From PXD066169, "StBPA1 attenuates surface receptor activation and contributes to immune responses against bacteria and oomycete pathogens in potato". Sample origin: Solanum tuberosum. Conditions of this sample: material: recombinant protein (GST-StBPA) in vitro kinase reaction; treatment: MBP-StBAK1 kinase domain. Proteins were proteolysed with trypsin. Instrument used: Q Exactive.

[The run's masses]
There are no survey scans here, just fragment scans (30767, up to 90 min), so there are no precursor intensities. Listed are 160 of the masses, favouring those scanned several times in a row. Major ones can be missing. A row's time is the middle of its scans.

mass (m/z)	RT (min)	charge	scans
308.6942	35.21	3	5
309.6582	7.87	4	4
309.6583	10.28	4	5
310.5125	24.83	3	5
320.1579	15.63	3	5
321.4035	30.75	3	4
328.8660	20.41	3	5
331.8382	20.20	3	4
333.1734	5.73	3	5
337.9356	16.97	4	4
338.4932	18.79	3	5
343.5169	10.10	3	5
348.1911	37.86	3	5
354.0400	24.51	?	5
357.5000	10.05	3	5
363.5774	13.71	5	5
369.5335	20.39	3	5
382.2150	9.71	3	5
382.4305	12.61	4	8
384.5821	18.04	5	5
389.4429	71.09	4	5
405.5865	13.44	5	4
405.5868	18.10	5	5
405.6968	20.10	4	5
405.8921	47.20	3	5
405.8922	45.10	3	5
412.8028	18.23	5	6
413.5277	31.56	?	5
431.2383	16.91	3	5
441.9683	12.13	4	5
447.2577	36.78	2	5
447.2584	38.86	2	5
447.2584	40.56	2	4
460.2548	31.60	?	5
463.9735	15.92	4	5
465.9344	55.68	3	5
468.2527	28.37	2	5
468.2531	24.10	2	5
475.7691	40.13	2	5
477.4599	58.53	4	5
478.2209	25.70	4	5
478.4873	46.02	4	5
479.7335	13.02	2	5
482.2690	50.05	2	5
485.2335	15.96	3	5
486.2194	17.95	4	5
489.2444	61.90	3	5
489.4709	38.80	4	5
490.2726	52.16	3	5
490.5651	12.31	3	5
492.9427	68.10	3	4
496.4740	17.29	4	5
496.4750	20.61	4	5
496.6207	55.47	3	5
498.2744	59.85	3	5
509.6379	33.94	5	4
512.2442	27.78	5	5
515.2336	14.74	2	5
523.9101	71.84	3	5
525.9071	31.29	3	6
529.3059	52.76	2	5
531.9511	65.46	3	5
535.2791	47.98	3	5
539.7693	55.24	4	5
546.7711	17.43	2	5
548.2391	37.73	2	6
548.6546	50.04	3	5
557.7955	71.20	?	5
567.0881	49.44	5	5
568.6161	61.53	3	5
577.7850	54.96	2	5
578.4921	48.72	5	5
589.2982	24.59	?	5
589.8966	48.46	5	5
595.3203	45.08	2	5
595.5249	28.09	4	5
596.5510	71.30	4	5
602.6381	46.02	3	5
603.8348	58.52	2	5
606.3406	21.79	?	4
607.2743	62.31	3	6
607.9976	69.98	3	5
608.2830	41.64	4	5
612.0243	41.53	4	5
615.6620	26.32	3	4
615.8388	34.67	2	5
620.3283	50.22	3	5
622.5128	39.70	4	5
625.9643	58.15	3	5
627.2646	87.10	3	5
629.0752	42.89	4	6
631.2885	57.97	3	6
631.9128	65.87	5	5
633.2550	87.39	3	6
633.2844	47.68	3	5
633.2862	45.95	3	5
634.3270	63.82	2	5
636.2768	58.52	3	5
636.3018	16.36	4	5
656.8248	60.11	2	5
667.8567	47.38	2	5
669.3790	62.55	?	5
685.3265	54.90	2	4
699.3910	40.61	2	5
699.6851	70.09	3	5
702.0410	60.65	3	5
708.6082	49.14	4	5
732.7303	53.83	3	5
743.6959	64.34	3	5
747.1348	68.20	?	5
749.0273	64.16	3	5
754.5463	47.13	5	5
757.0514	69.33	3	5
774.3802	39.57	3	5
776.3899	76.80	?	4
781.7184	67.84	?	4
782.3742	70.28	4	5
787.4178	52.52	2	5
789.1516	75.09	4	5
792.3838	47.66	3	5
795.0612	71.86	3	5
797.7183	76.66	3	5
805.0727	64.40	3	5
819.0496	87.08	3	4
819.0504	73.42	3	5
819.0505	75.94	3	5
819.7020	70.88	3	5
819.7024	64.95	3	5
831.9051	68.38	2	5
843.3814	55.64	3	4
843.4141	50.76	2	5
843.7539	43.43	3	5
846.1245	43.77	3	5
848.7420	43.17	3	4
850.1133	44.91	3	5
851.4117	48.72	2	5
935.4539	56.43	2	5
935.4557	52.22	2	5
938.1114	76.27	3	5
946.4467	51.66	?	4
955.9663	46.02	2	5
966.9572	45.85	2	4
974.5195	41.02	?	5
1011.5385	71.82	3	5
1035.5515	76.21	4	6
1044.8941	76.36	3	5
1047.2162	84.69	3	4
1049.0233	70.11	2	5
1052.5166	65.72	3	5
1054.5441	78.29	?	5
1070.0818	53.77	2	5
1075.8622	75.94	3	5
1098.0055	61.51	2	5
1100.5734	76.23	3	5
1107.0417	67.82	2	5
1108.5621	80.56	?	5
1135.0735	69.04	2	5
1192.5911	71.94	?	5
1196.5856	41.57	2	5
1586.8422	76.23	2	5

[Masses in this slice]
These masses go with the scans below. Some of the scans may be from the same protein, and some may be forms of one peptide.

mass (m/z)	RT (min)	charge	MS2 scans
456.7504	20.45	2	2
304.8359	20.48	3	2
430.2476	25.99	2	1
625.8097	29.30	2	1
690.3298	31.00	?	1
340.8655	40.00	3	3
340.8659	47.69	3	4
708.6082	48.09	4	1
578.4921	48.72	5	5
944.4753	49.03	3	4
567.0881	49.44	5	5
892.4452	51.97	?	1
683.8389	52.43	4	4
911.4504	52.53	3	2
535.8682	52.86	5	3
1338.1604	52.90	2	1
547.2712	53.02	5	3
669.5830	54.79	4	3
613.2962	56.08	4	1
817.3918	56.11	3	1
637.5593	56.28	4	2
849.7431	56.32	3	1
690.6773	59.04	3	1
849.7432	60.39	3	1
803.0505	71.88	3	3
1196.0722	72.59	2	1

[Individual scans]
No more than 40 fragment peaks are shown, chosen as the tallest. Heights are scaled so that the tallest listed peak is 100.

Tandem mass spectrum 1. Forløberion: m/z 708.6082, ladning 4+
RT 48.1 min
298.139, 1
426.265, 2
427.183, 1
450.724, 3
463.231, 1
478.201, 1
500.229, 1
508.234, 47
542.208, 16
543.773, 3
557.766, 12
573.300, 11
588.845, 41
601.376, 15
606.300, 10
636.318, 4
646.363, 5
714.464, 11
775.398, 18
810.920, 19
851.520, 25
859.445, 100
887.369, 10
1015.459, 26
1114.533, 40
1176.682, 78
Assigned peaks:
- 601.376: y5
- 714.464: y6 +L
- 851.520: y7 +H
- 426.265: y7^2+
- 1176.682: y10 +PEV
- 588.845: y10^2+
- 646.363: y11^2+ +D
- 775.398: y13^2+ +EE
- 810.920: y14^2+ +A
- 859.445: y15^2+ +P
- 573.300: y15^3+
- 606.300: b5
- 450.724: b7^2+ +FF
- 1015.459: b8 +D
- 508.234: b8^2+
- 1114.533: b9 +V
- 557.766: b9^2+
- 298.139: internal-PAE
- 427.183: internal-PAEE
- 463.231: internal-PEVH
- 478.201: internal-PQDH
- 542.208: internal-PAEED
Likeliest peptide: KPQDHFFDVPAEEDPEVHLGQLKR
Chance of being right: 90%

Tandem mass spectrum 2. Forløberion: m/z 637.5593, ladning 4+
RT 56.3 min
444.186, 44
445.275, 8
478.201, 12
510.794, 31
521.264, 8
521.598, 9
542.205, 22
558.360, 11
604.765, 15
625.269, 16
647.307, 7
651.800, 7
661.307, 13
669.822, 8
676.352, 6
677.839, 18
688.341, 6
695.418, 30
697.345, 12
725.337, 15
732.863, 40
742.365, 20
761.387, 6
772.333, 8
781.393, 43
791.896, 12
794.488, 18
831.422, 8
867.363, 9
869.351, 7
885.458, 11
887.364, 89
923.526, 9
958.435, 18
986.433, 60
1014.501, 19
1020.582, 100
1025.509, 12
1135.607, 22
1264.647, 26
Assigned peaks:
- 445.275: y4
- 558.360: y5 +L
- 695.418: y6 +H
- 794.488: y7 +V
- 923.526: y8 +E
- 1020.582: y9 +P
- 510.794: y9^2+
- 1135.607: y10 +D
- 1264.647: y11 +E
- 697.345: y12^2+ +E
- 732.863: y13^2+ +A
- 781.393: y14^2+ +P
- 521.264: y14^3+
- 478.201: b4
- 625.269: b5 +F
- 772.333: b6 +F
- 887.364: b7 +D
- 444.186: b7^2+
- 986.433: b8 +V
- 688.341: y12-18^2+
- 869.351: b7-18
- 958.435: a8
- 542.205: internal-PAEED
- 521.598: y14^3+ 13C
Likeliest peptide: PQDHFFDVPAEEDPEVHLGQLK
Chance of being right: 99%

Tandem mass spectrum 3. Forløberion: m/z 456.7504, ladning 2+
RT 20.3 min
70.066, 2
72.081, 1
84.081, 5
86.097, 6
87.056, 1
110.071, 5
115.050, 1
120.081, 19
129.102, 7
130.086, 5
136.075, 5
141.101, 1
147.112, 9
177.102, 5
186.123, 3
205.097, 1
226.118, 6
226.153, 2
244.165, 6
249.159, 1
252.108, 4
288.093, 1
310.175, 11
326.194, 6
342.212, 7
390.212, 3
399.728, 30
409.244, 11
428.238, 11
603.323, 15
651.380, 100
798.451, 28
Assigned peaks:
- 147.112: y1 +K
- 310.175: y2 +Y
- 409.244: y3 +V
- 651.380: y5 +GK[Carbamidomethyl]
- 326.194: y5^2+
- 798.451: y6 +F
- 399.728: y6^2+
- 428.238: y7^2+ +G
- 115.050: b2 +GG
- 603.323: b6
- 129.102: y1-18
- 130.086: y1-17
- 87.056: a2
- 177.102: internal-GF-28
- 205.097: internal-GF
- 342.212: internal-GK[Carbamidomethyl]V
- 390.212: internal-FGK[Carbamidomethyl]
- 72.081: Imm-V
- 84.081: Imm-K-17
- 120.081: Imm-F
- 136.075: Imm-Y
Likeliest peptide: GGFGK[Carbamidomethyl]VYK
Chance of being right: 75%
Could also be: anything else (25%)

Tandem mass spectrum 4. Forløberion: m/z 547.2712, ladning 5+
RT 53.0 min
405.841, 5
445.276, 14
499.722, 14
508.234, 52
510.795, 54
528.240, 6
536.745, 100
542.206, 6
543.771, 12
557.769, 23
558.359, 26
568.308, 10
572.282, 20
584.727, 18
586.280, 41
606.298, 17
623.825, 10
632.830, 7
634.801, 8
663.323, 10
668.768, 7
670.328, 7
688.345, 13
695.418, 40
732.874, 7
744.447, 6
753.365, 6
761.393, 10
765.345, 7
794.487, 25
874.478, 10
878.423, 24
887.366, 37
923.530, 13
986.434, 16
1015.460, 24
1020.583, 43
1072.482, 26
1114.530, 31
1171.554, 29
Assigned peaks:
- 445.276: y4
- 558.359: y5 +L
- 695.418: y6 +H
- 794.487: y7 +V
- 923.530: y8 +E
- 1020.583: y9 +P
- 510.795: y9^2+
- 568.308: y10^2+ +D
- 632.830: y11^2+ +E
- 732.874: y13^2+ +AE
- 606.298: b5
- 753.365: b6 +F
- 1072.482: b8 +FD[Carbamidomethyl]
- 536.745: b8^2+
- 1171.554: b9 +V
- 586.280: b9^2+
- 634.801: b10^2+ +P
- 670.328: b11^2+ +A
- 623.825: y11-18^2+
- 688.345: y12-18^2+
- 542.206: internal-PAEED
Likeliest peptide: KPQDHFFD[Carbamidomethyl]VPAEEDPEVHLGQLK
Chance of being right: 45%
Could also be: K[Carbamidomethyl]PQDHFFDVPAEEDPEVHLGQLK (10%); KPQDH[Carbamidomethyl]FFDVPAEEDPEVHLGQLK (5%); anything else (40%)
The peaks do not settle the modification site.

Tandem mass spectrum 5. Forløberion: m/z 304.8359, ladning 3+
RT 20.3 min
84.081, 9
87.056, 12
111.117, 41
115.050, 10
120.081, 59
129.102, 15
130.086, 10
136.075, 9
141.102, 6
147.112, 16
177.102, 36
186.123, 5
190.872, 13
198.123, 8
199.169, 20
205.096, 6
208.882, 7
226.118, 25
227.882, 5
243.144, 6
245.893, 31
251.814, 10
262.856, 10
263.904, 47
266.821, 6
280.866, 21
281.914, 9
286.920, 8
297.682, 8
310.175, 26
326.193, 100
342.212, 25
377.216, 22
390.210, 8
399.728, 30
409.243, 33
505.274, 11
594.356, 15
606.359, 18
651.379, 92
Assigned peaks:
- 147.112: y1 +K
- 310.175: y2 +Y
- 409.243: y3 +V
- 594.356: y4 +K[Carbamidomethyl]
- 297.682: y4^2+
- 651.379: y5 +G
- 326.193: y5^2+
- 399.728: y6^2+ +F
- 266.821: y6^3+
- 115.050: b2 +GG
- 129.102: y1-18
- 130.086: y1-17
- 87.056: a2
- 177.102: internal-GF-28
- 205.096: internal-GF
- 243.144: internal-GK[Carbamidomethyl]
- 342.212: internal-GK[Carbamidomethyl]V
- 390.210: internal-FGK[Carbamidomethyl]
- 505.274: internal-GK[Carbamidomethyl]VY
- 84.081: Imm-K-17
- 120.081: Imm-F
- 136.075: Imm-Y
Likeliest peptide: GGFGK[Carbamidomethyl]VYK
Chance of being right: 90%

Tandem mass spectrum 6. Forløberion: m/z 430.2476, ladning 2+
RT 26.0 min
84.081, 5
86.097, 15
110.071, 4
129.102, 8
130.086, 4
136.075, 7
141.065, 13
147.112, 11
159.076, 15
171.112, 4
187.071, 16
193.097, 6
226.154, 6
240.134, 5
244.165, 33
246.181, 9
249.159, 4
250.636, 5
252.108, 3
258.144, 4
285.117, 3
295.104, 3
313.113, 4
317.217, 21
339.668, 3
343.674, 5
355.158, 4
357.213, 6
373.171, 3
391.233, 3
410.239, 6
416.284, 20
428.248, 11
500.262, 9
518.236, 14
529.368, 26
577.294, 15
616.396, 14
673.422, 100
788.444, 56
Assigned peaks:
- 147.112: y1 +K
- 246.181: y2 +V
- 317.217: y3 +A
- 416.284: y4 +V
- 529.368: y5 +L
- 616.396: y6 +S
- 673.422: y7 +G
- 788.444: y8 +D
- 187.071: b2 +AD
- 129.102: y1-18
- 130.086: y1-17
- 313.113: b4-18
- 159.076: a2
- 171.112: internal-VA
- 240.134: internal-GSL-18
- 258.144: internal-GSL
- 357.213: internal-GSLV
- 373.171: internal-DGSL
- 84.081: Imm-K-17
- 86.097: Imm-L/I
Likeliest peptide: ADGSLVAVK
Chance of being right: 99%

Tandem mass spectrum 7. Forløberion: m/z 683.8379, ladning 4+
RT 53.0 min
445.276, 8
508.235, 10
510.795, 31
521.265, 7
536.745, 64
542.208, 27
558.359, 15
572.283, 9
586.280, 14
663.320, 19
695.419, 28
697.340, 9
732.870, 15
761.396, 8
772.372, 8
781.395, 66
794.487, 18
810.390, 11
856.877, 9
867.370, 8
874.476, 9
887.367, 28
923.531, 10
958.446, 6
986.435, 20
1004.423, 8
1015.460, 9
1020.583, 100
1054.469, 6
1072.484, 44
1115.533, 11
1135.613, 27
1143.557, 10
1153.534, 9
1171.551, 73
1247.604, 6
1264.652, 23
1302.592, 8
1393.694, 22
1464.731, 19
Assigned peaks:
- 445.276: y4
- 558.359: y5 +L
- 695.419: y6 +H
- 794.487: y7 +V
- 923.531: y8 +E
- 1020.583: y9 +P
- 510.795: y9^2+
- 1135.613: y10 +D
- 1264.652: y11 +E
- 1393.694: y12 +E
- 1464.731: y13 +A
- 732.870: y13^2+
- 781.395: y14^2+ +P
- 521.265: y14^3+
- 663.320: b5
- 810.390: b6 +F
- 1072.484: b8 +FD
- 536.745: b8^2+
- 1171.551: b9 +V
- 586.280: b9^2+
- 856.877: b14^2+
- 1054.469: b8-18
- 1153.534: b9-18
- 1143.557: a9
- 542.208: internal-PAEED
Likeliest peptide: [Carbamidomethyl]-KPQDHFFDVPAEEDPEVHLGQLK
Chance of being right: 40%
Could also be: K[Carbamidomethyl]PQDHFFDVPAEEDPEVHLGQLK (20%); KPQDH[Carbamidomethyl]FFDVPAEEDPEVHLGQLK (10%); anything else (30%)
The peaks do not settle the modification site.

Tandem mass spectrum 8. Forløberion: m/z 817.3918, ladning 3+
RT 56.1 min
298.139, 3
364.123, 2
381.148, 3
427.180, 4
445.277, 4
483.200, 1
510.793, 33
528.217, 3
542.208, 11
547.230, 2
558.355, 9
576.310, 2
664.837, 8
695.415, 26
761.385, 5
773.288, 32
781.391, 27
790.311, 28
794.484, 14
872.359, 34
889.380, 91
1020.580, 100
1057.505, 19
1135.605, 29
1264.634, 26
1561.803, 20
Against scan 2, this peptide measures about 97.05 Da lighter. The peaks in common include scan 2's y4, y5, y6, y7, y9, y9^2+, y10 and y14^2+. Shifted by that mass: that scan's b4 to 381.148 (b3 here), b5 to 528.217 (b4 here), b7 to 790.311 (b6 here), b8 to 889.380 (b7 here).
Assigned peaks:
- 445.277: y4
- 558.355: y5 +L
- 695.415: y6 +H
- 794.484: y7 +V
- 1020.580: y9 +PE
- 510.793: y9^2+
- 1135.605: y10 +D
- 781.391: y14^2+
- 381.148: b3 +QDH
- 528.217: b4 +F
- 790.311: b6 +FD
- 889.380: b7 +V
- 364.123: b3-17
- 773.288: b6-17
- 872.359: b7-17
- 298.139: internal-PAE
- 427.180: internal-PAEE
- 542.208: internal-PAEED
- 547.230: internal-DHFF
- 576.310: internal-PEVHL
Likeliest peptide: QDHFFDVPAEEDPEVHLGQLK
Chance of being right: 99%

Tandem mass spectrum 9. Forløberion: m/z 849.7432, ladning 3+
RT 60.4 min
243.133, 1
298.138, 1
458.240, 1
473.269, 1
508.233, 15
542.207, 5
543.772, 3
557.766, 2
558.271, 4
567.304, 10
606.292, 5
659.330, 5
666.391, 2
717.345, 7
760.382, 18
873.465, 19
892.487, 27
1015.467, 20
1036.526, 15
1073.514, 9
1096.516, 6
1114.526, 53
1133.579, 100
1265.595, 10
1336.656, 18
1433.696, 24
Compared with scan 1, the neutral mass is about 284.20 Da lighter. Shared peaks include scan 1's b5, b8, b8^2+, b9 and b9^2+. Shifted by that mass, divided by the ion's charge: scan 1's y10 to 892.487 (y8 here), y15^2+ to 717.345 (y13^2+ here).
Assigned peaks:
- 666.391: y6
- 892.487: y8 +PE
- 1265.595: y11 +EED
- 1433.696: y13 +PA
- 717.345: y13^2+
- 606.292: b5
- 1015.467: b8 +FFD
- 508.233: b8^2+
- 1114.526: b9 +V
- 557.766: b9^2+
- 243.133: y2-17
- 1096.516: b9-18
- 298.138: internal-PAE
- 542.207: internal-PAEED
Likeliest peptide: KPQDHFFDVPAEEDPEVHLGQL
Chance of being right: 90%

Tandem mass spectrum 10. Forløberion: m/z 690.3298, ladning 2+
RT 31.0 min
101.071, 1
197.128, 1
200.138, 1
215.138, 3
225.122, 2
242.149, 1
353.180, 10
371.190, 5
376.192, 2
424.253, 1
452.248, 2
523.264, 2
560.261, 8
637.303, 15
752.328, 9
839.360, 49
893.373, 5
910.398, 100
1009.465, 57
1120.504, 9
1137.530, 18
Assigned peaks:
- 376.192: y3 +SNR
- 523.264: y4 +F
- 637.303: y5 +N
- 752.328: y6 +D
- 839.360: y7 +S
- 910.398: y8 +A
- 1009.465: y9 +V
- 1137.530: y10 +Q
- 371.190: b3 +ELQ
- 893.373: y8-17
- 1120.504: y10-17
- 560.261: y10-18^2+
- 225.122: b2-18
- 353.180: b3-18
- 452.248: b4-18
- 215.138: a2
- 242.149: internal-LQ
- 101.071: Imm-Q
Likeliest peptide: ELQVASDNFSNR
Chance of being right: 99%

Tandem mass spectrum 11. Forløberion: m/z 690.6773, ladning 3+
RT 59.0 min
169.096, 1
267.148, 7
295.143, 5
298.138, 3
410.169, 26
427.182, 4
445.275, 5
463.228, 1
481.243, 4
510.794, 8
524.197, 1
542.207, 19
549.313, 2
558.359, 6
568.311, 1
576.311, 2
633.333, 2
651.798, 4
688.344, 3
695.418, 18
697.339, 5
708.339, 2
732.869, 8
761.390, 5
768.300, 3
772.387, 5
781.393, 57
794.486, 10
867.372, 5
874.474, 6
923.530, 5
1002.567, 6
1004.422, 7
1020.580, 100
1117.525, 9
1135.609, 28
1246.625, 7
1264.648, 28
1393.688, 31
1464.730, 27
Relative to scan 8, this peptide measures about 380.14 Da lighter. The peaks in common include that scan's y4, y5, y6, y7, y9, y9^2+, y10 and y14^2+. Shifted by that mass: that scan's b6 to 410.169 (b3 here).
Assigned peaks:
- 445.275: y4
- 558.359: y5 +L
- 695.418: y6 +H
- 794.486: y7 +V
- 923.530: y8 +E
- 1020.580: y9 +P
- 510.794: y9^2+
- 1135.609: y10 +D
- 568.311: y10^2+
- 1264.648: y11 +E
- 1393.688: y12 +E
- 1464.730: y13 +A
- 732.869: y13^2+
- 781.393: y14^2+ +P
- 295.143: b2 +FF
- 410.169: b3 +D
- 1002.567: y9-18
- 688.344: y12-18^2+
- 772.387: y14-18^2+
- 267.148: a2
- 169.096: internal-PA
- 298.138: internal-PAE
- 427.182: internal-PAEE
- 463.228: internal-PEVH
- 542.207: internal-PAEED
- 576.311: internal-PEVHL
- 633.333: internal-PEVHLG
Likeliest peptide: FFDVPAEEDPEVHLGQLK
Chance of being right: 99%

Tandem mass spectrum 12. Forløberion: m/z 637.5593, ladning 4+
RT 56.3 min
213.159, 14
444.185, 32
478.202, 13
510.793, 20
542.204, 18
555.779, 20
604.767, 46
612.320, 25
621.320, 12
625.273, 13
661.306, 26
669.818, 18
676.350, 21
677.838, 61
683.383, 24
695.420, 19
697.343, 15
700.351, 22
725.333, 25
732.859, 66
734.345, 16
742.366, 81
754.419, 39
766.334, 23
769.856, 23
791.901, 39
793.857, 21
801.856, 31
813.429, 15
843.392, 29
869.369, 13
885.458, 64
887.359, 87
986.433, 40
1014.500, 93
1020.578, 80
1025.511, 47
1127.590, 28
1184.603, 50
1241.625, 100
Same precursor as scan 2 and at about the same time. The peaks in common include scan 2's b7, b7^2+, b8, y6, y9, y9^2+, y12^2+ and y13^2+.
Assigned peaks:
- 695.420: y6
- 1020.578: y9 +PEV
- 510.793: y9^2+
- 697.343: y12^2+ +EED
- 732.859: y13^2+ +A
- 478.202: b4
- 625.273: b5 +F
- 887.359: b7 +FD
- 444.185: b7^2+
- 986.433: b8 +V
- 869.369: b7-18
- 542.204: internal-PAEED
Likeliest peptide: PQDHFFDVPAEEDPEVHLGQLK
Chance of being right: 90%

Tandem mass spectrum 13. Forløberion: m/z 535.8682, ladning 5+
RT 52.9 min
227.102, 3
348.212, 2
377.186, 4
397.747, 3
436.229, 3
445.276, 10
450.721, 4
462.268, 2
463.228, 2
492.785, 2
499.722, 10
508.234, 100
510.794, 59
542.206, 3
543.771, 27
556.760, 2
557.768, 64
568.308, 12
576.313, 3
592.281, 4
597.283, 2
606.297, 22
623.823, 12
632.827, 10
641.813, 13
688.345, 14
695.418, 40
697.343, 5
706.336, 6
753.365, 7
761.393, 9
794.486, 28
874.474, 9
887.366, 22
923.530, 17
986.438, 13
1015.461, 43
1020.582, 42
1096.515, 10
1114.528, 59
Relative to scan 2, this peptide measures about 128.10 Da heavier. Recurring here: that scan's y4, y6, y7, y8, y9, y9^2+ and y12^2+. Shifted by that mass, divided by the ion's charge: that scan's b4 to 606.297 (b5 here), b5 to 753.365 (b6 here), b7 to 1015.461 (b8 here), b7^2+ to 508.234 (b8^2+ here), b8 to 1114.528 (b9 here).
Assigned peaks:
- 445.276: y4
- 695.418: y6 +HL
- 348.212: y6^2+
- 794.486: y7 +V
- 397.747: y7^2+
- 923.530: y8 +E
- 462.268: y8^2+
- 1020.582: y9 +P
- 510.794: y9^2+
- 568.308: y10^2+ +D
- 632.827: y11^2+ +E
- 697.343: y12^2+ +E
- 606.297: b5
- 753.365: b6 +F
- 377.186: b6^2+
- 450.721: b7^2+ +F
- 1015.461: b8 +D
- 508.234: b8^2+
- 1114.528: b9 +V
- 557.768: b9^2+
- 641.813: b11^2+ +PA
- 706.336: b12^2+ +E
- 623.823: y11-18^2+
- 688.345: y12-18^2+
- 499.722: b8-17^2+
- 1096.515: b9-18
- 597.283: b10-18^2+
- 227.102: internal-PE
- 436.229: internal-HLGQ
- 463.228: internal-PEVH
- 542.206: internal-PAEED
- 576.313: internal-PEVHL
Likeliest peptide: KPQDHFFDVPAEEDPEVHLGQLK
Chance of being right: 99%

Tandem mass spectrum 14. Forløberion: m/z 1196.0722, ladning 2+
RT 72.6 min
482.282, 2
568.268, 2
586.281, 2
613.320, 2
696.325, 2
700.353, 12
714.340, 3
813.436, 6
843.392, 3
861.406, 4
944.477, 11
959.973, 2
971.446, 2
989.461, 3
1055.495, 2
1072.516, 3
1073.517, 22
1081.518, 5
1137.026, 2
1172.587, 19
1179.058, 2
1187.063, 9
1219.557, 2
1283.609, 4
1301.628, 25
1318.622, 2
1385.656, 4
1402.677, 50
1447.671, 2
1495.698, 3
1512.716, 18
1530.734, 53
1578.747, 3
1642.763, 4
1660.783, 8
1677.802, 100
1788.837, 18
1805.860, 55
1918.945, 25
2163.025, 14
Assigned peaks:
- 482.282: y4
- 613.320: y5 +M
- 700.353: y6 +S
- 813.436: y7 +I
- 944.477: y8 +M
- 1073.517: y9 +E
- 1172.587: y10 +V
- 1301.628: y11 +E
- 1402.677: y12 +T
- 1530.734: y13 +Q
- 1677.802: y14 +F
- 1805.860: y15 +Q
- 1918.945: y16 +L
- 959.973: y16^2+
- 1081.518: y19^2+ +GGE
- 586.281: b6
- 714.340: b7 +Q
- 861.406: b8 +F
- 989.461: b9 +Q
- 1219.557: b11 +TE
- 1318.622: b12 +V
- 1447.671: b13 +E
- 1283.609: y11-18
- 1385.656: y12-17
- 1512.716: y13-18
- 1660.783: y14-17
- 1788.837: y15-17
- 1137.026: y20-17^2+
- 568.268: b6-18
- 696.325: b7-18
- 843.392: b8-18
- 971.446: b9-18
- 1187.063: precursor-18^2+
Likeliest peptide: TQGGELQFQTEVEMISMAVHR
Chance of being right: 99%

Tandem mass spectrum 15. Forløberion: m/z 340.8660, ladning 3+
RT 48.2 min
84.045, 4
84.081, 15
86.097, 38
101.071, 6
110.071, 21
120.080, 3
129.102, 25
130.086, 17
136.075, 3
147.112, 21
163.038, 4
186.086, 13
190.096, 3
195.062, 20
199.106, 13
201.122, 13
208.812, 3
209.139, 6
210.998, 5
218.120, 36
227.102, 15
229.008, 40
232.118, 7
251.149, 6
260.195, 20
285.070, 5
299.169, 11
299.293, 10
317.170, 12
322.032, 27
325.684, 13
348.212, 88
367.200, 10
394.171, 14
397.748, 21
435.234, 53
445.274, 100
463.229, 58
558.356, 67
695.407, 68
Against scan 13, this peptide measures about 1654.73 Da lighter. Recurring here: scan 13's y4, y6^2+ and y7^2+.
Assigned peaks:
- 147.112: y1 +K
- 260.195: y2 +L
- 445.274: y4 +GQ
- 558.356: y5 +L
- 348.212: y6^2+ +H
- 397.748: y7^2+ +V
- 227.102: b2 +PE
- 463.229: b4 +VH
- 232.118: b4^2+
- 317.170: b6^2+ +LG
- 129.102: y1-18
- 130.086: y1-17
- 199.106: a2
- 435.234: a4
- 186.086: internal-GQ
- 251.149: internal-HL
- 299.169: internal-LGQ
- 84.045: Imm-E-18
- 84.081: Imm-K-17
- 86.097: Imm-L/I
- 101.071: Imm-Q
- 110.071: Imm-H
Likeliest peptide: PEVHLGQLK
Chance of being right: 99%

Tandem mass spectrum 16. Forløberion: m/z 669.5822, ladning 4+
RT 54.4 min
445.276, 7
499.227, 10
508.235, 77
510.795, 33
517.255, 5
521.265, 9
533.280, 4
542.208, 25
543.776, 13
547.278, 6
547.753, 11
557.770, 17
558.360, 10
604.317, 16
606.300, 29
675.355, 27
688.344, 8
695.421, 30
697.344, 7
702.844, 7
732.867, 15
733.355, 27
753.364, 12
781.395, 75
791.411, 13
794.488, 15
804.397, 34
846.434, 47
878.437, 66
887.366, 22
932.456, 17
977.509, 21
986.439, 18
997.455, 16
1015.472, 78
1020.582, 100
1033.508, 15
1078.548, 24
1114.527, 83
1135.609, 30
Same neutral mass as scan 13, at another charge, but 2 min later. Shared peaks include that scan's b9, b9^2+, y4, y6, y7, y9, y9^2+ and y12^2+.
Assigned peaks:
- 445.276: y4
- 558.360: y5 +L
- 695.421: y6 +H
- 794.488: y7 +V
- 1020.582: y9 +PE
- 510.795: y9^2+
- 1135.609: y10 +D
- 697.344: y12^2+ +EE
- 732.867: y13^2+ +A
- 781.395: y14^2+ +P
- 521.265: y14^3+
- 606.300: b5
- 753.364: b6 +F
- 1015.472: b8 +FD
- 508.235: b8^2+
- 1114.527: b9 +V
- 557.770: b9^2+
- 688.344: y12-18^2+
- 997.455: b8-18
- 499.227: b8-18^2+
- 542.208: internal-PAEED
Likeliest peptide: KPQDHFFDVPAEEDPEVHLGQLK
Chance of being right: 99%

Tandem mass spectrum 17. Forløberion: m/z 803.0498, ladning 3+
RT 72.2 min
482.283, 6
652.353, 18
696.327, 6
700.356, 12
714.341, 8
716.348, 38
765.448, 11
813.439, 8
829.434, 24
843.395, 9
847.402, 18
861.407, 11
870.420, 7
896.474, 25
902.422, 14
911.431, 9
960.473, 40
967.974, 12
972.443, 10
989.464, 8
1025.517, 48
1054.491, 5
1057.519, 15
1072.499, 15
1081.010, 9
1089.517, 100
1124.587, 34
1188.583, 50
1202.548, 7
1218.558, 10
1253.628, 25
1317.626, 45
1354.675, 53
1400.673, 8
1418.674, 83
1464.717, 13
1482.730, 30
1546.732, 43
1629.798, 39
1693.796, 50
Compared with scan 14, this peptide measures about 16.00 Da heavier. The peaks in common include that scan's b7, b8, b9 and y4. Shifted by that mass: scan 14's y6 to 716.348, y7 to 829.434, y8 to 960.473, y9 to 1089.517, y10 to 1188.583.
Assigned peaks:
- 482.283: y4
- 716.348: y6 +SM[Oxidation]
- 829.434: y7 +I
- 960.473: y8 +M
- 1089.517: y9 +E
- 1188.583: y10 +V
- 1317.626: y11 +E
- 1418.674: y12 +T
- 1546.732: y13 +Q
- 1693.796: y14 +F
- 847.402: y14^2+
- 911.431: y15^2+ +Q
- 967.974: y16^2+ +L
- 714.341: b7
- 861.407: b8 +F
- 989.464: b9 +Q
- 652.353: y6-64
- 896.474: y8-64
- 1025.517: y9-64
- 1124.587: y10-64
- 1253.628: y11-64
- 1354.675: y12-64
- 1400.673: y12-18
- 1482.730: y13-64
- 1629.798: y14-64
- 902.422: y15-18^2+
- 1081.010: y19-17^2+
- 696.327: b7-18
- 843.395: b8-18
- 972.443: b9-17
- 1072.499: b10-18
Likeliest peptide: TQGGELQFQTEVEMISM[Oxidation]AVHR
Chance of being right: 95%

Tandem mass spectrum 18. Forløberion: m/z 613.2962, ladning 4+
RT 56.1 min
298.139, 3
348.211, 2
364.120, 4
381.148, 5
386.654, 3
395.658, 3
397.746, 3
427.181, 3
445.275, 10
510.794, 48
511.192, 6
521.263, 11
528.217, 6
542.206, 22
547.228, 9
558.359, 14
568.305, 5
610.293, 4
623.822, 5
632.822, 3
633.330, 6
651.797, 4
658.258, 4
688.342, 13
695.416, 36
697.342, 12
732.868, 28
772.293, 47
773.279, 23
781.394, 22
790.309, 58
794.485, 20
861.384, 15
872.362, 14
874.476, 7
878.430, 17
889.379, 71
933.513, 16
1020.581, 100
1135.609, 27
The same neutral mass as scan 8, at another charge and at about the same time. Recurring here: that scan's y4, y5, y6, y7, y9, y9^2+, y10 and y14^2+.
Assigned peaks:
- 445.275: y4
- 558.359: y5 +L
- 695.416: y6 +H
- 348.211: y6^2+
- 794.485: y7 +V
- 397.746: y7^2+
- 1020.581: y9 +PE
- 510.794: y9^2+
- 1135.609: y10 +D
- 568.305: y10^2+
- 632.822: y11^2+ +E
- 697.342: y12^2+ +E
- 732.868: y13^2+ +A
- 781.394: y14^2+ +P
- 521.263: y14^3+
- 381.148: b3 +QDH
- 528.217: b4 +F
- 790.309: b6 +FD
- 395.658: b6^2+
- 889.379: b7 +V
- 623.822: y11-18^2+
- 688.342: y12-18^2+
- 364.120: b3-17
- 511.192: b4-17
- 658.258: b5-17
- 772.293: b6-18
- 773.279: b6-17
- 386.654: b6-18^2+
- 872.362: b7-17
- 861.384: a7
- 298.139: internal-PAE
- 427.181: internal-PAEE
- 542.206: internal-PAEED
- 547.228: internal-DHFF
- 633.330: internal-PEVHLG
Likeliest peptide: QDHFFDVPAEEDPEVHLGQLK
Chance of being right: 99%

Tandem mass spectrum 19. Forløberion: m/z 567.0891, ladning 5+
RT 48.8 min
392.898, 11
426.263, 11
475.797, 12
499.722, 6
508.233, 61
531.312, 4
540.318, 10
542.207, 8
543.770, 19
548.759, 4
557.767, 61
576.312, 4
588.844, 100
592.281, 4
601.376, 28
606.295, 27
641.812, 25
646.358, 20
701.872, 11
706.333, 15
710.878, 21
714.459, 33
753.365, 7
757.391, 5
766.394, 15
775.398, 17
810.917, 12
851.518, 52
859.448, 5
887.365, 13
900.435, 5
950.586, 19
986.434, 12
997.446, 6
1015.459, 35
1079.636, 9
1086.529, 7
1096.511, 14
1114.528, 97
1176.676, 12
Same neutral mass as scan 1, in a different charge state. The peaks in common include that scan's y7, y7^2+, y10, y10^2+, y11^2+, y13^2+, y14^2+ and y15^2+.
Assigned peaks:
- 601.376: y5
- 714.459: y6 +L
- 851.518: y7 +H
- 426.263: y7^2+
- 950.586: y8 +V
- 475.797: y8^2+
- 1079.636: y9 +E
- 540.318: y9^2+
- 1176.676: y10 +P
- 588.844: y10^2+
- 392.898: y10^3+
- 646.358: y11^2+ +D
- 710.878: y12^2+ +E
- 775.398: y13^2+ +E
- 810.917: y14^2+ +A
- 859.448: y15^2+ +P
- 606.295: b5
- 753.365: b6 +F
- 900.435: b7 +F
- 1015.459: b8 +D
- 508.233: b8^2+
- 1114.528: b9 +V
- 557.767: b9^2+
- 641.812: b11^2+ +PA
- 706.333: b12^2+ +E
- 531.312: y9-18^2+
- 701.872: y12-18^2+
- 766.394: y13-18^2+
- 997.446: b8-18
- 499.722: b8-17^2+
- 1096.511: b9-18
- 548.759: b9-18^2+
- 1086.529: a9
- 542.207: internal-PAEED
- 576.312: internal-PEVHL
Likeliest peptide: KPQDHFFDVPAEEDPEVHLGQLKR
Chance of being right: 99%

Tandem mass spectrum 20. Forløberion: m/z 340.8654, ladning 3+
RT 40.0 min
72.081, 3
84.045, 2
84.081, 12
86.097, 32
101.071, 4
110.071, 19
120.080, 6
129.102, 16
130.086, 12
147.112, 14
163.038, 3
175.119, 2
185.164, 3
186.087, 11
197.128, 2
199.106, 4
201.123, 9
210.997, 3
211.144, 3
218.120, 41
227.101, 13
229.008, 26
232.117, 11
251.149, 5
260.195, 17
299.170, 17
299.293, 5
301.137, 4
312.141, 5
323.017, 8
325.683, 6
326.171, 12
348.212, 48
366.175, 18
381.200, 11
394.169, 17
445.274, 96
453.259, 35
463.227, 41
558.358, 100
Same precursor as scan 15, but 8 min earlier. The peaks in common include scan 15's b2, b4, b4^2+, y1, y2, y4, y5 and y6^2+.
Assigned peaks:
- 147.112: y1 +K
- 260.195: y2 +L
- 445.274: y4 +GQ
- 558.358: y5 +L
- 348.212: y6^2+ +H
- 227.101: b2 +PE
- 326.171: b3 +V
- 463.227: b4 +H
- 232.117: b4^2+
- 381.200: b7^2+ +LGQ
- 129.102: y1-18
- 130.086: y1-17
- 453.259: y8-18^2+
- 199.106: a2
- 186.087: internal-GQ
- 251.149: internal-HL
- 299.170: internal-LGQ
- 366.175: internal-EVH
- 72.081: Imm-V
- 84.045: Imm-E-18
- 84.081: Imm-K-17
- 86.097: Imm-L/I
- 101.071: Imm-Q
- 110.071: Imm-H
Likeliest peptide: PEVHLGQLK
Chance of being right: 99%

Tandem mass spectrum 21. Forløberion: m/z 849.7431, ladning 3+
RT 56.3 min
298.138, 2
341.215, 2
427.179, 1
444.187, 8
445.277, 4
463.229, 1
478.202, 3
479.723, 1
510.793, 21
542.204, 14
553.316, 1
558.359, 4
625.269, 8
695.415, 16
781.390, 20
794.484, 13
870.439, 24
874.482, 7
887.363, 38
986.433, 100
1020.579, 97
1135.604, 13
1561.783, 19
The same neutral mass as scan 2, in a different charge state and at about the same time. The peaks in common include that scan's y4, y5, y6, y7, y9, y9^2+, y10 and y14^2+.
Assigned peaks:
- 445.277: y4
- 558.359: y5 +L
- 695.415: y6 +H
- 794.484: y7 +V
- 1020.579: y9 +PE
- 510.793: y9^2+
- 1135.604: y10 +D
- 1561.783: y14
- 781.390: y14^2+
- 478.202: b4
- 625.269: b5 +F
- 887.363: b7 +FD
- 444.187: b7^2+
- 986.433: b8 +V
- 298.138: internal-PAE
- 427.179: internal-PAEE
- 463.229: internal-PEVH
- 542.204: internal-PAEED
Likeliest peptide: PQDHFFDVPAEEDPEVHLGQLK
Chance of being right: 90%

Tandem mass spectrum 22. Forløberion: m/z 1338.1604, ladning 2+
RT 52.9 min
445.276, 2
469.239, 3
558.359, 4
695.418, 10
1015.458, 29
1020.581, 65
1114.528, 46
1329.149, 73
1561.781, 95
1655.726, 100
The same neutral mass as scan 13, in a different charge state and at about the same time. Recurring here: scan 13's b8, b9, y4, y6 and y9.
Assigned peaks:
- 445.276: y4
- 558.359: y5 +L
- 695.418: y6 +H
- 1020.581: y9 +PEV
- 1561.781: y14
- 469.239: b4
- 1015.458: b8
- 1114.528: b9 +V
- 1655.726: b14
- 1329.149: precursor-18^2+
Likeliest peptide: KPQDHFFDVPAEEDPEVHLGQLK
Chance of being right: 90%

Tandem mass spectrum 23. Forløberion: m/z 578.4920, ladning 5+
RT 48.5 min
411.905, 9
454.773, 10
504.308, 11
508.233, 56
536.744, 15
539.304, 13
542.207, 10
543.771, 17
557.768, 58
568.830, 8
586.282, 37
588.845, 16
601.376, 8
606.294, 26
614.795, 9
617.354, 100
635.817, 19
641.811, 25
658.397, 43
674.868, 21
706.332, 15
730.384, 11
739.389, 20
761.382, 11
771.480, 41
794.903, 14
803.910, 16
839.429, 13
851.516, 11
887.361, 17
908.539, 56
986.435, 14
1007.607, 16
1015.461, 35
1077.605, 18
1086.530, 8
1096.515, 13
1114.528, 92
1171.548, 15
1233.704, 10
Relative to scan 19, this peptide measures about 57.01 Da heavier. Shared peaks include that scan's b5, b8, b8^2+, b9, b9^2+, b11^2+ and b12^2+. Moved by the same mass, divided by the ion's charge: scan 19's y5 to 658.397, y6 to 771.480, y7 to 908.539, y7^2+ to 454.773, y8 to 1007.607.
Assigned peaks:
- 601.376: y4
- 658.397: y5 +G
- 771.480: y6 +L
- 908.539: y7 +H
- 454.773: y7^2+
- 1007.607: y8 +V
- 504.308: y8^2+
- 568.830: y9^2+ +E
- 1233.704: y10 +P
- 617.354: y10^2+
- 411.905: y10^3+
- 674.868: y11^2+ +D
- 739.389: y12^2+ +E
- 803.910: y13^2+ +E
- 839.429: y14^2+ +A
- 606.294: b5
- 1015.461: b8 +FFD
- 508.233: b8^2+
- 1114.528: b9 +V
- 557.768: b9^2+
- 641.811: b11^2+ +PA
- 706.332: b12^2+ +E
- 730.384: y12-18^2+
- 794.903: y13-18^2+
- 1096.515: b9-18
- 1086.530: a9
- 542.207: internal-PAEED
Likeliest peptide: KPQDHFFDVPAEEDPEVHLGQLK[Carbamidomethyl]R
Chance of being right: 70%
Could also be: anything else (30%)

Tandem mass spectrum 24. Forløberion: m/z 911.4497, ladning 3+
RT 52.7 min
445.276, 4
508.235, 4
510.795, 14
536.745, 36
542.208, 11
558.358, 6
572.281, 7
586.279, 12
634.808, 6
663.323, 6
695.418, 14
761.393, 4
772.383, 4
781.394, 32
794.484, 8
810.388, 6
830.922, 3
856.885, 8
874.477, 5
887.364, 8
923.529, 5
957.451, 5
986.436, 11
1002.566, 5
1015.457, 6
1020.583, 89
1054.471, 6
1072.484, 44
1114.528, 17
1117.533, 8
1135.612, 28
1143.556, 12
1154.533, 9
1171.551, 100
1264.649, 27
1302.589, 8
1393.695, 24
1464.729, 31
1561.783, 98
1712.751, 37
Relative to scan 22, this peptide measures about 57.02 Da heavier. Recurring here: that scan's y4, y5, y6, y9 and y14. Shifted by that mass: scan 22's b8 to 1072.484, b9 to 1171.551, b14 to 1712.751.
Assigned peaks:
- 445.276: y4
- 558.358: y5 +L
- 695.418: y6 +H
- 794.484: y7 +V
- 923.529: y8 +E
- 1020.583: y9 +P
- 510.795: y9^2+
- 1135.612: y10 +D
- 1264.649: y11 +E
- 1393.695: y12 +E
- 1464.729: y13 +A
- 1561.783: y14 +P
- 781.394: y14^2+
- 830.922: y15^2+ +V
- 663.323: b5
- 810.388: b6 +F
- 957.451: b7 +F
- 1072.484: b8 +D
- 536.745: b8^2+
- 1171.551: b9 +V
- 586.279: b9^2+
- 634.808: b10^2+ +P
- 1712.751: b14
- 856.885: b14^2+
- 1002.566: y9-18
- 772.383: y14-18^2+
- 1054.471: b8-18
- 1154.533: b9-17
- 1143.556: a9
- 542.208: internal-PAEED
Likeliest peptide: [Carbamidomethyl]-KPQDHFFDVPAEEDPEVHLGQLK
Chance of being right: 55%
Could also be: K[Carbamidomethyl]PQDHFFDVPAEEDPEVHLGQLK (10%); KPQDH[Carbamidomethyl]FFDVPAEEDPEVHLGQLK (5%); anything else (30%)
The peaks do not settle the modification site.

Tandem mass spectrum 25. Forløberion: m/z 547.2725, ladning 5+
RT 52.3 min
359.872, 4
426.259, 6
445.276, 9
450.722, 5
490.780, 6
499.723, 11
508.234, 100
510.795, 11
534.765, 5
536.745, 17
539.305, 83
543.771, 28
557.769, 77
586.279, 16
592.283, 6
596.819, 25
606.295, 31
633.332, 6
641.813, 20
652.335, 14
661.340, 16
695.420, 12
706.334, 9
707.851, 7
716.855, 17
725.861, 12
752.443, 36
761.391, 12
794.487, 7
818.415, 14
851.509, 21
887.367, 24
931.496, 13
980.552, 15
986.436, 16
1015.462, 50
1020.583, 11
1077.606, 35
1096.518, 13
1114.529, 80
Against scan 22, the neutral mass is about 57.02 Da heavier. Recurring here: that scan's b8, b9 and y4. Shifted by that mass: that scan's y6 to 752.443, y9 to 1077.606.
Assigned peaks:
- 445.276: y4
- 752.443: y6 +H[Carbamidomethyl]L
- 851.509: y7 +V
- 426.259: y7^2+
- 980.552: y8 +E
- 490.780: y8^2+
- 1077.606: y9 +P
- 539.305: y9^2+
- 359.872: y9^3+
- 596.819: y10^2+ +D
- 661.340: y11^2+ +E
- 725.861: y12^2+ +E
- 606.295: b5
- 450.722: b7^2+ +FF
- 1015.462: b8 +D
- 508.234: b8^2+
- 1114.529: b9 +V
- 557.769: b9^2+
- 641.813: b11^2+ +PA
- 706.334: b12^2+ +E
- 652.335: y11-18^2+
- 716.855: y12-18^2+
- 499.723: b8-17^2+
- 1096.518: b9-18
- 633.332: internal-PEVH[Carbamidomethyl]L
Likeliest peptide: KPQDHFFDVPAEEDPEVH[Carbamidomethyl]LGQLK
Chance of being right: 65%
Could also be: anything else (35%)

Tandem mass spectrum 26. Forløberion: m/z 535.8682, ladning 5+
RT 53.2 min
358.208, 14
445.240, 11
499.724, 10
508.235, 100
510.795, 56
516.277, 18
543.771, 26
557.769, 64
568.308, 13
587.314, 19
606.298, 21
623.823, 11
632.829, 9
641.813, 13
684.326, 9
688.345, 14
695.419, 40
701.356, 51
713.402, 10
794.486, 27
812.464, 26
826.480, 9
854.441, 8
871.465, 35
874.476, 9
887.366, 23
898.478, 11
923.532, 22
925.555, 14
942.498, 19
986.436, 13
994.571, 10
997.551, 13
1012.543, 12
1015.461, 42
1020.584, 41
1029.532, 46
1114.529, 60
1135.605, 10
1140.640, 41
Same precursor as scan 13 and at about the same time. Shared peaks include scan 13's b11^2+, y6, y7, y8, y9, y9^2+, y10^2+ and y11^2+.
Assigned peaks:
- 695.419: y6
- 794.486: y7 +V
- 923.532: y8 +E
- 1020.584: y9 +P
- 510.795: y9^2+
- 1135.605: y10 +D
- 568.308: y10^2+
- 632.829: y11^2+ +E
- 606.298: b5
- 1015.461: b8 +FFD
- 508.235: b8^2+
- 1114.529: b9 +V
- 557.769: b9^2+
- 641.813: b11^2+ +PA
- 623.823: y11-18^2+
- 688.345: y12-18^2+
- 499.724: b8-17^2+
Likeliest peptide: KPQDHFFDVPAEEDPEVHLGQLK
Chance of being right: 90%
Further peaks fit a co-eluting peptide: GQPSKPFVGVLSAGINAASPNK, charge 4, m/z 535.55; its peaks: y3 358.208, y4 445.240, y5 516.277, y6 587.314, y7 701.356, y9 871.465, b9 898.478, y10 942.498, b10 997.551, y11 1029.532

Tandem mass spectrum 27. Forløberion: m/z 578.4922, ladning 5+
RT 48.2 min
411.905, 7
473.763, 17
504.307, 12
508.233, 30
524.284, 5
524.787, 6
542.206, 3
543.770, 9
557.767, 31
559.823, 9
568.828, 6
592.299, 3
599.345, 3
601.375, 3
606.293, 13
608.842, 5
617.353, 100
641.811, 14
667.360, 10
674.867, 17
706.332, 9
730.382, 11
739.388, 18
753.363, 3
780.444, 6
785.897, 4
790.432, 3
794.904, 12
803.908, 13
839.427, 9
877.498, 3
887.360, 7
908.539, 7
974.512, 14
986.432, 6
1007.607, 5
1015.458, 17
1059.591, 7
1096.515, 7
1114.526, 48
Assigned peaks:
- 601.375: y5
- 908.539: y7 +H[Carbamidomethyl]L
- 1007.607: y8 +V
- 504.307: y8^2+
- 568.828: y9^2+ +E
- 617.353: y10^2+ +P
- 411.905: y10^3+
- 674.867: y11^2+ +D
- 739.388: y12^2+ +E
- 803.908: y13^2+ +E
- 839.427: y14^2+ +A
- 592.299: y15^3+ +P
- 606.293: b5
- 753.363: b6 +F
- 1015.458: b8 +FD
- 508.233: b8^2+
- 1114.526: b9 +V
- 557.767: b9^2+
- 641.811: b11^2+ +PA
- 706.332: b12^2+ +E
- 559.823: y9-18^2+
- 608.842: y10-17^2+
- 730.382: y12-18^2+
- 794.904: y13-18^2+
- 1096.515: b9-18
- 542.206: internal-PAEED
Likeliest peptide: KPQDHFFDVPAEEDPEVH[Carbamidomethyl]LGQLKR
Chance of being right: 35%
Could also be: KPQDHFFDVPAEEDPEVHLGQLK[Carbamidomethyl]R (35%); anything else (30%)
The peaks do not settle the modification site.

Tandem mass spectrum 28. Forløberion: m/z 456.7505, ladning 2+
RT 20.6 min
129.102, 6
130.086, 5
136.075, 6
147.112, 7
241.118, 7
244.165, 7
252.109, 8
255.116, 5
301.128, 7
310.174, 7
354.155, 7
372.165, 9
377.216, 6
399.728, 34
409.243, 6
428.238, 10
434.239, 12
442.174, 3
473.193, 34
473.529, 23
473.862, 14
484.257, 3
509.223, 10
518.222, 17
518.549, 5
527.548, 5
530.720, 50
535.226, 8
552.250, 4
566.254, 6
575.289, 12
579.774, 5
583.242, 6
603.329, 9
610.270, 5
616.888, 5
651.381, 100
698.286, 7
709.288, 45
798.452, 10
Same neutral mass as scan 5, in a different charge state and at about the same time. Shared peaks include scan 5's y1, y2, y3, y5 and y6^2+.
Assigned peaks:
- 147.112: y1 +K
- 310.174: y2 +Y
- 409.243: y3 +V
- 651.381: y5 +GK[Carbamidomethyl]
- 798.452: y6 +F
- 399.728: y6^2+
- 428.238: y7^2+ +G
- 603.329: b6
- 129.102: y1-18
- 130.086: y1-17
- 301.128: b4-18
- 136.075: Imm-Y
Likeliest peptide: GGFGK[Carbamidomethyl]VYK
Chance of being right: 75%
Could also be: anything else (25%)

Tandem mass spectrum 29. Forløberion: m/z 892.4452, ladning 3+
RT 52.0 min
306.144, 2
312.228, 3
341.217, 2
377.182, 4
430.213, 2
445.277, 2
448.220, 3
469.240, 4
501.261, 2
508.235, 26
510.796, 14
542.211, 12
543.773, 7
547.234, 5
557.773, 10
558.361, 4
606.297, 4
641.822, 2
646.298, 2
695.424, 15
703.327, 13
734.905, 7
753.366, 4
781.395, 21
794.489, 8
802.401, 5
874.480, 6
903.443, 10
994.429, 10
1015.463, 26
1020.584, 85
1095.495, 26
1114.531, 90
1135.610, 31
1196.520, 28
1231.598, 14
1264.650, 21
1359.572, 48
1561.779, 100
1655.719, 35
Same neutral mass as scan 22, in a different charge state. Shared peaks include scan 22's b8, b9, b14, y4, y5, y6, y9 and y14.
Assigned peaks:
- 445.277: y4
- 558.361: y5 +L
- 695.424: y6 +H
- 794.489: y7 +V
- 1020.584: y9 +PE
- 510.796: y9^2+
- 1135.610: y10 +D
- 1264.650: y11 +E
- 1561.779: y14 +PAE
- 781.395: y14^2+
- 469.240: b4
- 606.297: b5 +H
- 753.366: b6 +F
- 1015.463: b8 +FD
- 508.235: b8^2+
- 1114.531: b9 +V
- 557.773: b9^2+
- 641.822: b11^2+ +PA
- 1655.719: b14 +EED
- 542.211: internal-PAEED
Likeliest peptide: KPQDHFFDVPAEEDPEVHLGQLK
Chance of being right: 99%

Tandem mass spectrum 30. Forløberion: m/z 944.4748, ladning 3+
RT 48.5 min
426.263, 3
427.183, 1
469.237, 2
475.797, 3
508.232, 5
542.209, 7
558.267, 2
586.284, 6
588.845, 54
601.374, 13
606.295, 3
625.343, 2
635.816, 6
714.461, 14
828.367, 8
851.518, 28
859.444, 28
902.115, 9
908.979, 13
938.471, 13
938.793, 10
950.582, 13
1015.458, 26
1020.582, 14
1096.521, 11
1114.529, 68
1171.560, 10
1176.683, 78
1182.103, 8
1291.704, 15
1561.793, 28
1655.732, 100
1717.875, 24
The same neutral mass as scan 1, at another charge and at about the same time. Recurring here: that scan's b9, y5, y6, y7, y7^2+, y10, y10^2+ and y15^2+.
Assigned peaks:
- 601.374: y5
- 714.461: y6 +L
- 851.518: y7 +H
- 426.263: y7^2+
- 950.582: y8 +V
- 475.797: y8^2+
- 1176.683: y10 +PE
- 588.845: y10^2+
- 1291.704: y11 +D
- 1717.875: y15
- 859.444: y15^2+
- 908.979: y16^2+ +V
- 469.237: b4
- 606.295: b5 +H
- 1015.458: b8 +FFD
- 508.232: b8^2+
- 1114.529: b9 +V
- 1655.732: b14
- 828.367: b14^2+
- 1096.521: b9-18
- 938.471: precursor-18^3+
- 938.793: precursor-17^3+
- 427.183: internal-PAEE
- 542.209: internal-PAEED
Likeliest peptide: KPQDHFFDVPAEEDPEVHLGQLKR
Chance of being right: 90%

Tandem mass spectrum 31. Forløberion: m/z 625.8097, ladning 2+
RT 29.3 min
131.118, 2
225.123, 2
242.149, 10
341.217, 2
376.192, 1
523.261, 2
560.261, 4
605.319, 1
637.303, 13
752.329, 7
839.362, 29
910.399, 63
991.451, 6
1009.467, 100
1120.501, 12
Compared with scan 10, this peptide measures about 129.04 Da lighter. The peaks in common include scan 10's y3, y4, y5, y6, y7, y8 and y9. Moved by the same mass: that scan's b3 to 242.149 (b2 here).
Assigned peaks:
- 376.192: y3 +SNR
- 523.261: y4 +F
- 637.303: y5 +N
- 752.329: y6 +D
- 839.362: y7 +S
- 910.399: y8 +A
- 1009.467: y9 +V
- 242.149: b2 +LQ
- 341.217: b3 +V
- 991.451: y9-18
- 1120.501: y10-17
- 560.261: y10-18^2+
- 225.123: b2-17
Likeliest peptide: LQVASDNFSNR
Chance of being right: 99%

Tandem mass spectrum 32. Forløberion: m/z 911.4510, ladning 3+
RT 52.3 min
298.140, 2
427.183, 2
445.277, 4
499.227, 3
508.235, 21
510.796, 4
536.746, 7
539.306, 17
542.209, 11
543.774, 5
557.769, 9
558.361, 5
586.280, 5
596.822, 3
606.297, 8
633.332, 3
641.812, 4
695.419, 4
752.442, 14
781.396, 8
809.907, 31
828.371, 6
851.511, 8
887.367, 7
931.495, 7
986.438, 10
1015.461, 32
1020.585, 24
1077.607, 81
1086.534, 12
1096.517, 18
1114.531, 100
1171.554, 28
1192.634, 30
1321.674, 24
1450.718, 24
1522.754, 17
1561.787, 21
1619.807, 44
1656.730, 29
Relative to scan 29, this peptide measures about 57.02 Da heavier. The peaks in common include that scan's b5, b8, b8^2+, b9, b9^2+, b11^2+, y4 and y5. Moved by the same mass, divided by the ion's charge: that scan's y6 to 752.442, y7 to 851.511, y9 to 1077.607, y9^2+ to 539.306, y10 to 1192.634.
Assigned peaks:
- 445.277: y4
- 558.361: y5 +L
- 752.442: y6 +H[Carbamidomethyl]
- 851.511: y7 +V
- 1077.607: y9 +PE
- 539.306: y9^2+
- 1192.634: y10 +D
- 596.822: y10^2+
- 1321.674: y11 +E
- 1450.718: y12 +E
- 809.907: y14^2+ +PA
- 606.297: b5
- 1015.461: b8 +FFD
- 508.235: b8^2+
- 1114.531: b9 +V
- 557.769: b9^2+
- 641.812: b11^2+ +PA
- 828.371: b14^2+ +EED
- 499.227: b8-18^2+
- 1096.517: b9-18
- 1086.534: a9
- 298.140: internal-PAE
- 427.183: internal-PAEE
- 542.209: internal-PAEED
- 633.332: internal-PEVH[Carbamidomethyl]L
Likeliest peptide: KPQDHFFDVPAEEDPEVH[Carbamidomethyl]LGQLK
Chance of being right: 70%
Could also be: anything else (30%)

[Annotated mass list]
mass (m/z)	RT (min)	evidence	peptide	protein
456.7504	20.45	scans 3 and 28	GGFGK[Carbamidomethyl]VYK (uncertain)	SERK3A, if the peptide is right
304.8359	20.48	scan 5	GGFGK[Carbamidomethyl]VYK	SERK3A
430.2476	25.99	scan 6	ADGSLVAVK	SERK3A
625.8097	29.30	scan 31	LQVASDNFSNR	SERK3A
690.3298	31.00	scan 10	ELQVASDNFSNR	SERK3A
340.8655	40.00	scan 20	PEVHLGQLK	SERK3A
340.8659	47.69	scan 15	PEVHLGQLK	SERK3A
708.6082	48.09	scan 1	KPQDHFFDVPAEEDPEVHLGQLKR	SERK3A
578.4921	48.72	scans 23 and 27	KPQDHFFDVPAEEDPEVHLGQLK[Carbamidomethyl]R (uncertain)	SERK3A, if the peptide is right
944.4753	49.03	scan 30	KPQDHFFDVPAEEDPEVHLGQLKR	SERK3A
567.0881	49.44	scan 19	KPQDHFFDVPAEEDPEVHLGQLKR	SERK3A
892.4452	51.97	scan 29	KPQDHFFDVPAEEDPEVHLGQLK	SERK3A
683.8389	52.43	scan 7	[Carbamidomethyl]-KPQDHFFDVPAEEDPEVHLGQLK (only a guess)	SERK3A, if the peptide is right
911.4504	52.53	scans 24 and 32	KPQDHFFDVPAEEDPEVH[Carbamidomethyl]LGQLK (uncertain)	SERK3A, if the peptide is right
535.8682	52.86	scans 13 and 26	KPQDHFFDVPAEEDPEVHLGQLK	SERK3A
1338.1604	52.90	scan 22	KPQDHFFDVPAEEDPEVHLGQLK	SERK3A
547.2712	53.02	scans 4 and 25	KPQDHFFDVPAEEDPEVH[Carbamidomethyl]LGQLK (uncertain)	SERK3A, if the peptide is right
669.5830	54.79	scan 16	KPQDHFFDVPAEEDPEVHLGQLK	SERK3A
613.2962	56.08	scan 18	QDHFFDVPAEEDPEVHLGQLK	SERK3A
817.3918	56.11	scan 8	QDHFFDVPAEEDPEVHLGQLK	SERK3A
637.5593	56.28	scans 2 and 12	PQDHFFDVPAEEDPEVHLGQLK	SERK3A
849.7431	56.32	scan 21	PQDHFFDVPAEEDPEVHLGQLK	SERK3A
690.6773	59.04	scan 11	FFDVPAEEDPEVHLGQLK	SERK3A
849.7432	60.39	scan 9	KPQDHFFDVPAEEDPEVHLGQL	SERK3A
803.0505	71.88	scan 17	TQGGELQFQTEVEMISM[Oxidation]AVHR	SERK3A
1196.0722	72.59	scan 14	TQGGELQFQTEVEMISMAVHR	SERK3A

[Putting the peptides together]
- Scans 1, 2, 5, 6, 8, 9, 10, 11, 12, 13, 14, 15, 16, 17, 18, 19, 20, 21, 22, 26, 29, 30 and 31: 12 peptides of non-specific serine/threonine protein kinase (SERK3A, A0A060IW76). These scans cover residues 255-278, 283-294, 300-307, 311-319 and 326-346 of its 615 residues. Scans 3, 4, 7, 23, 24, 25, 27, 28 and 32 may belong here too.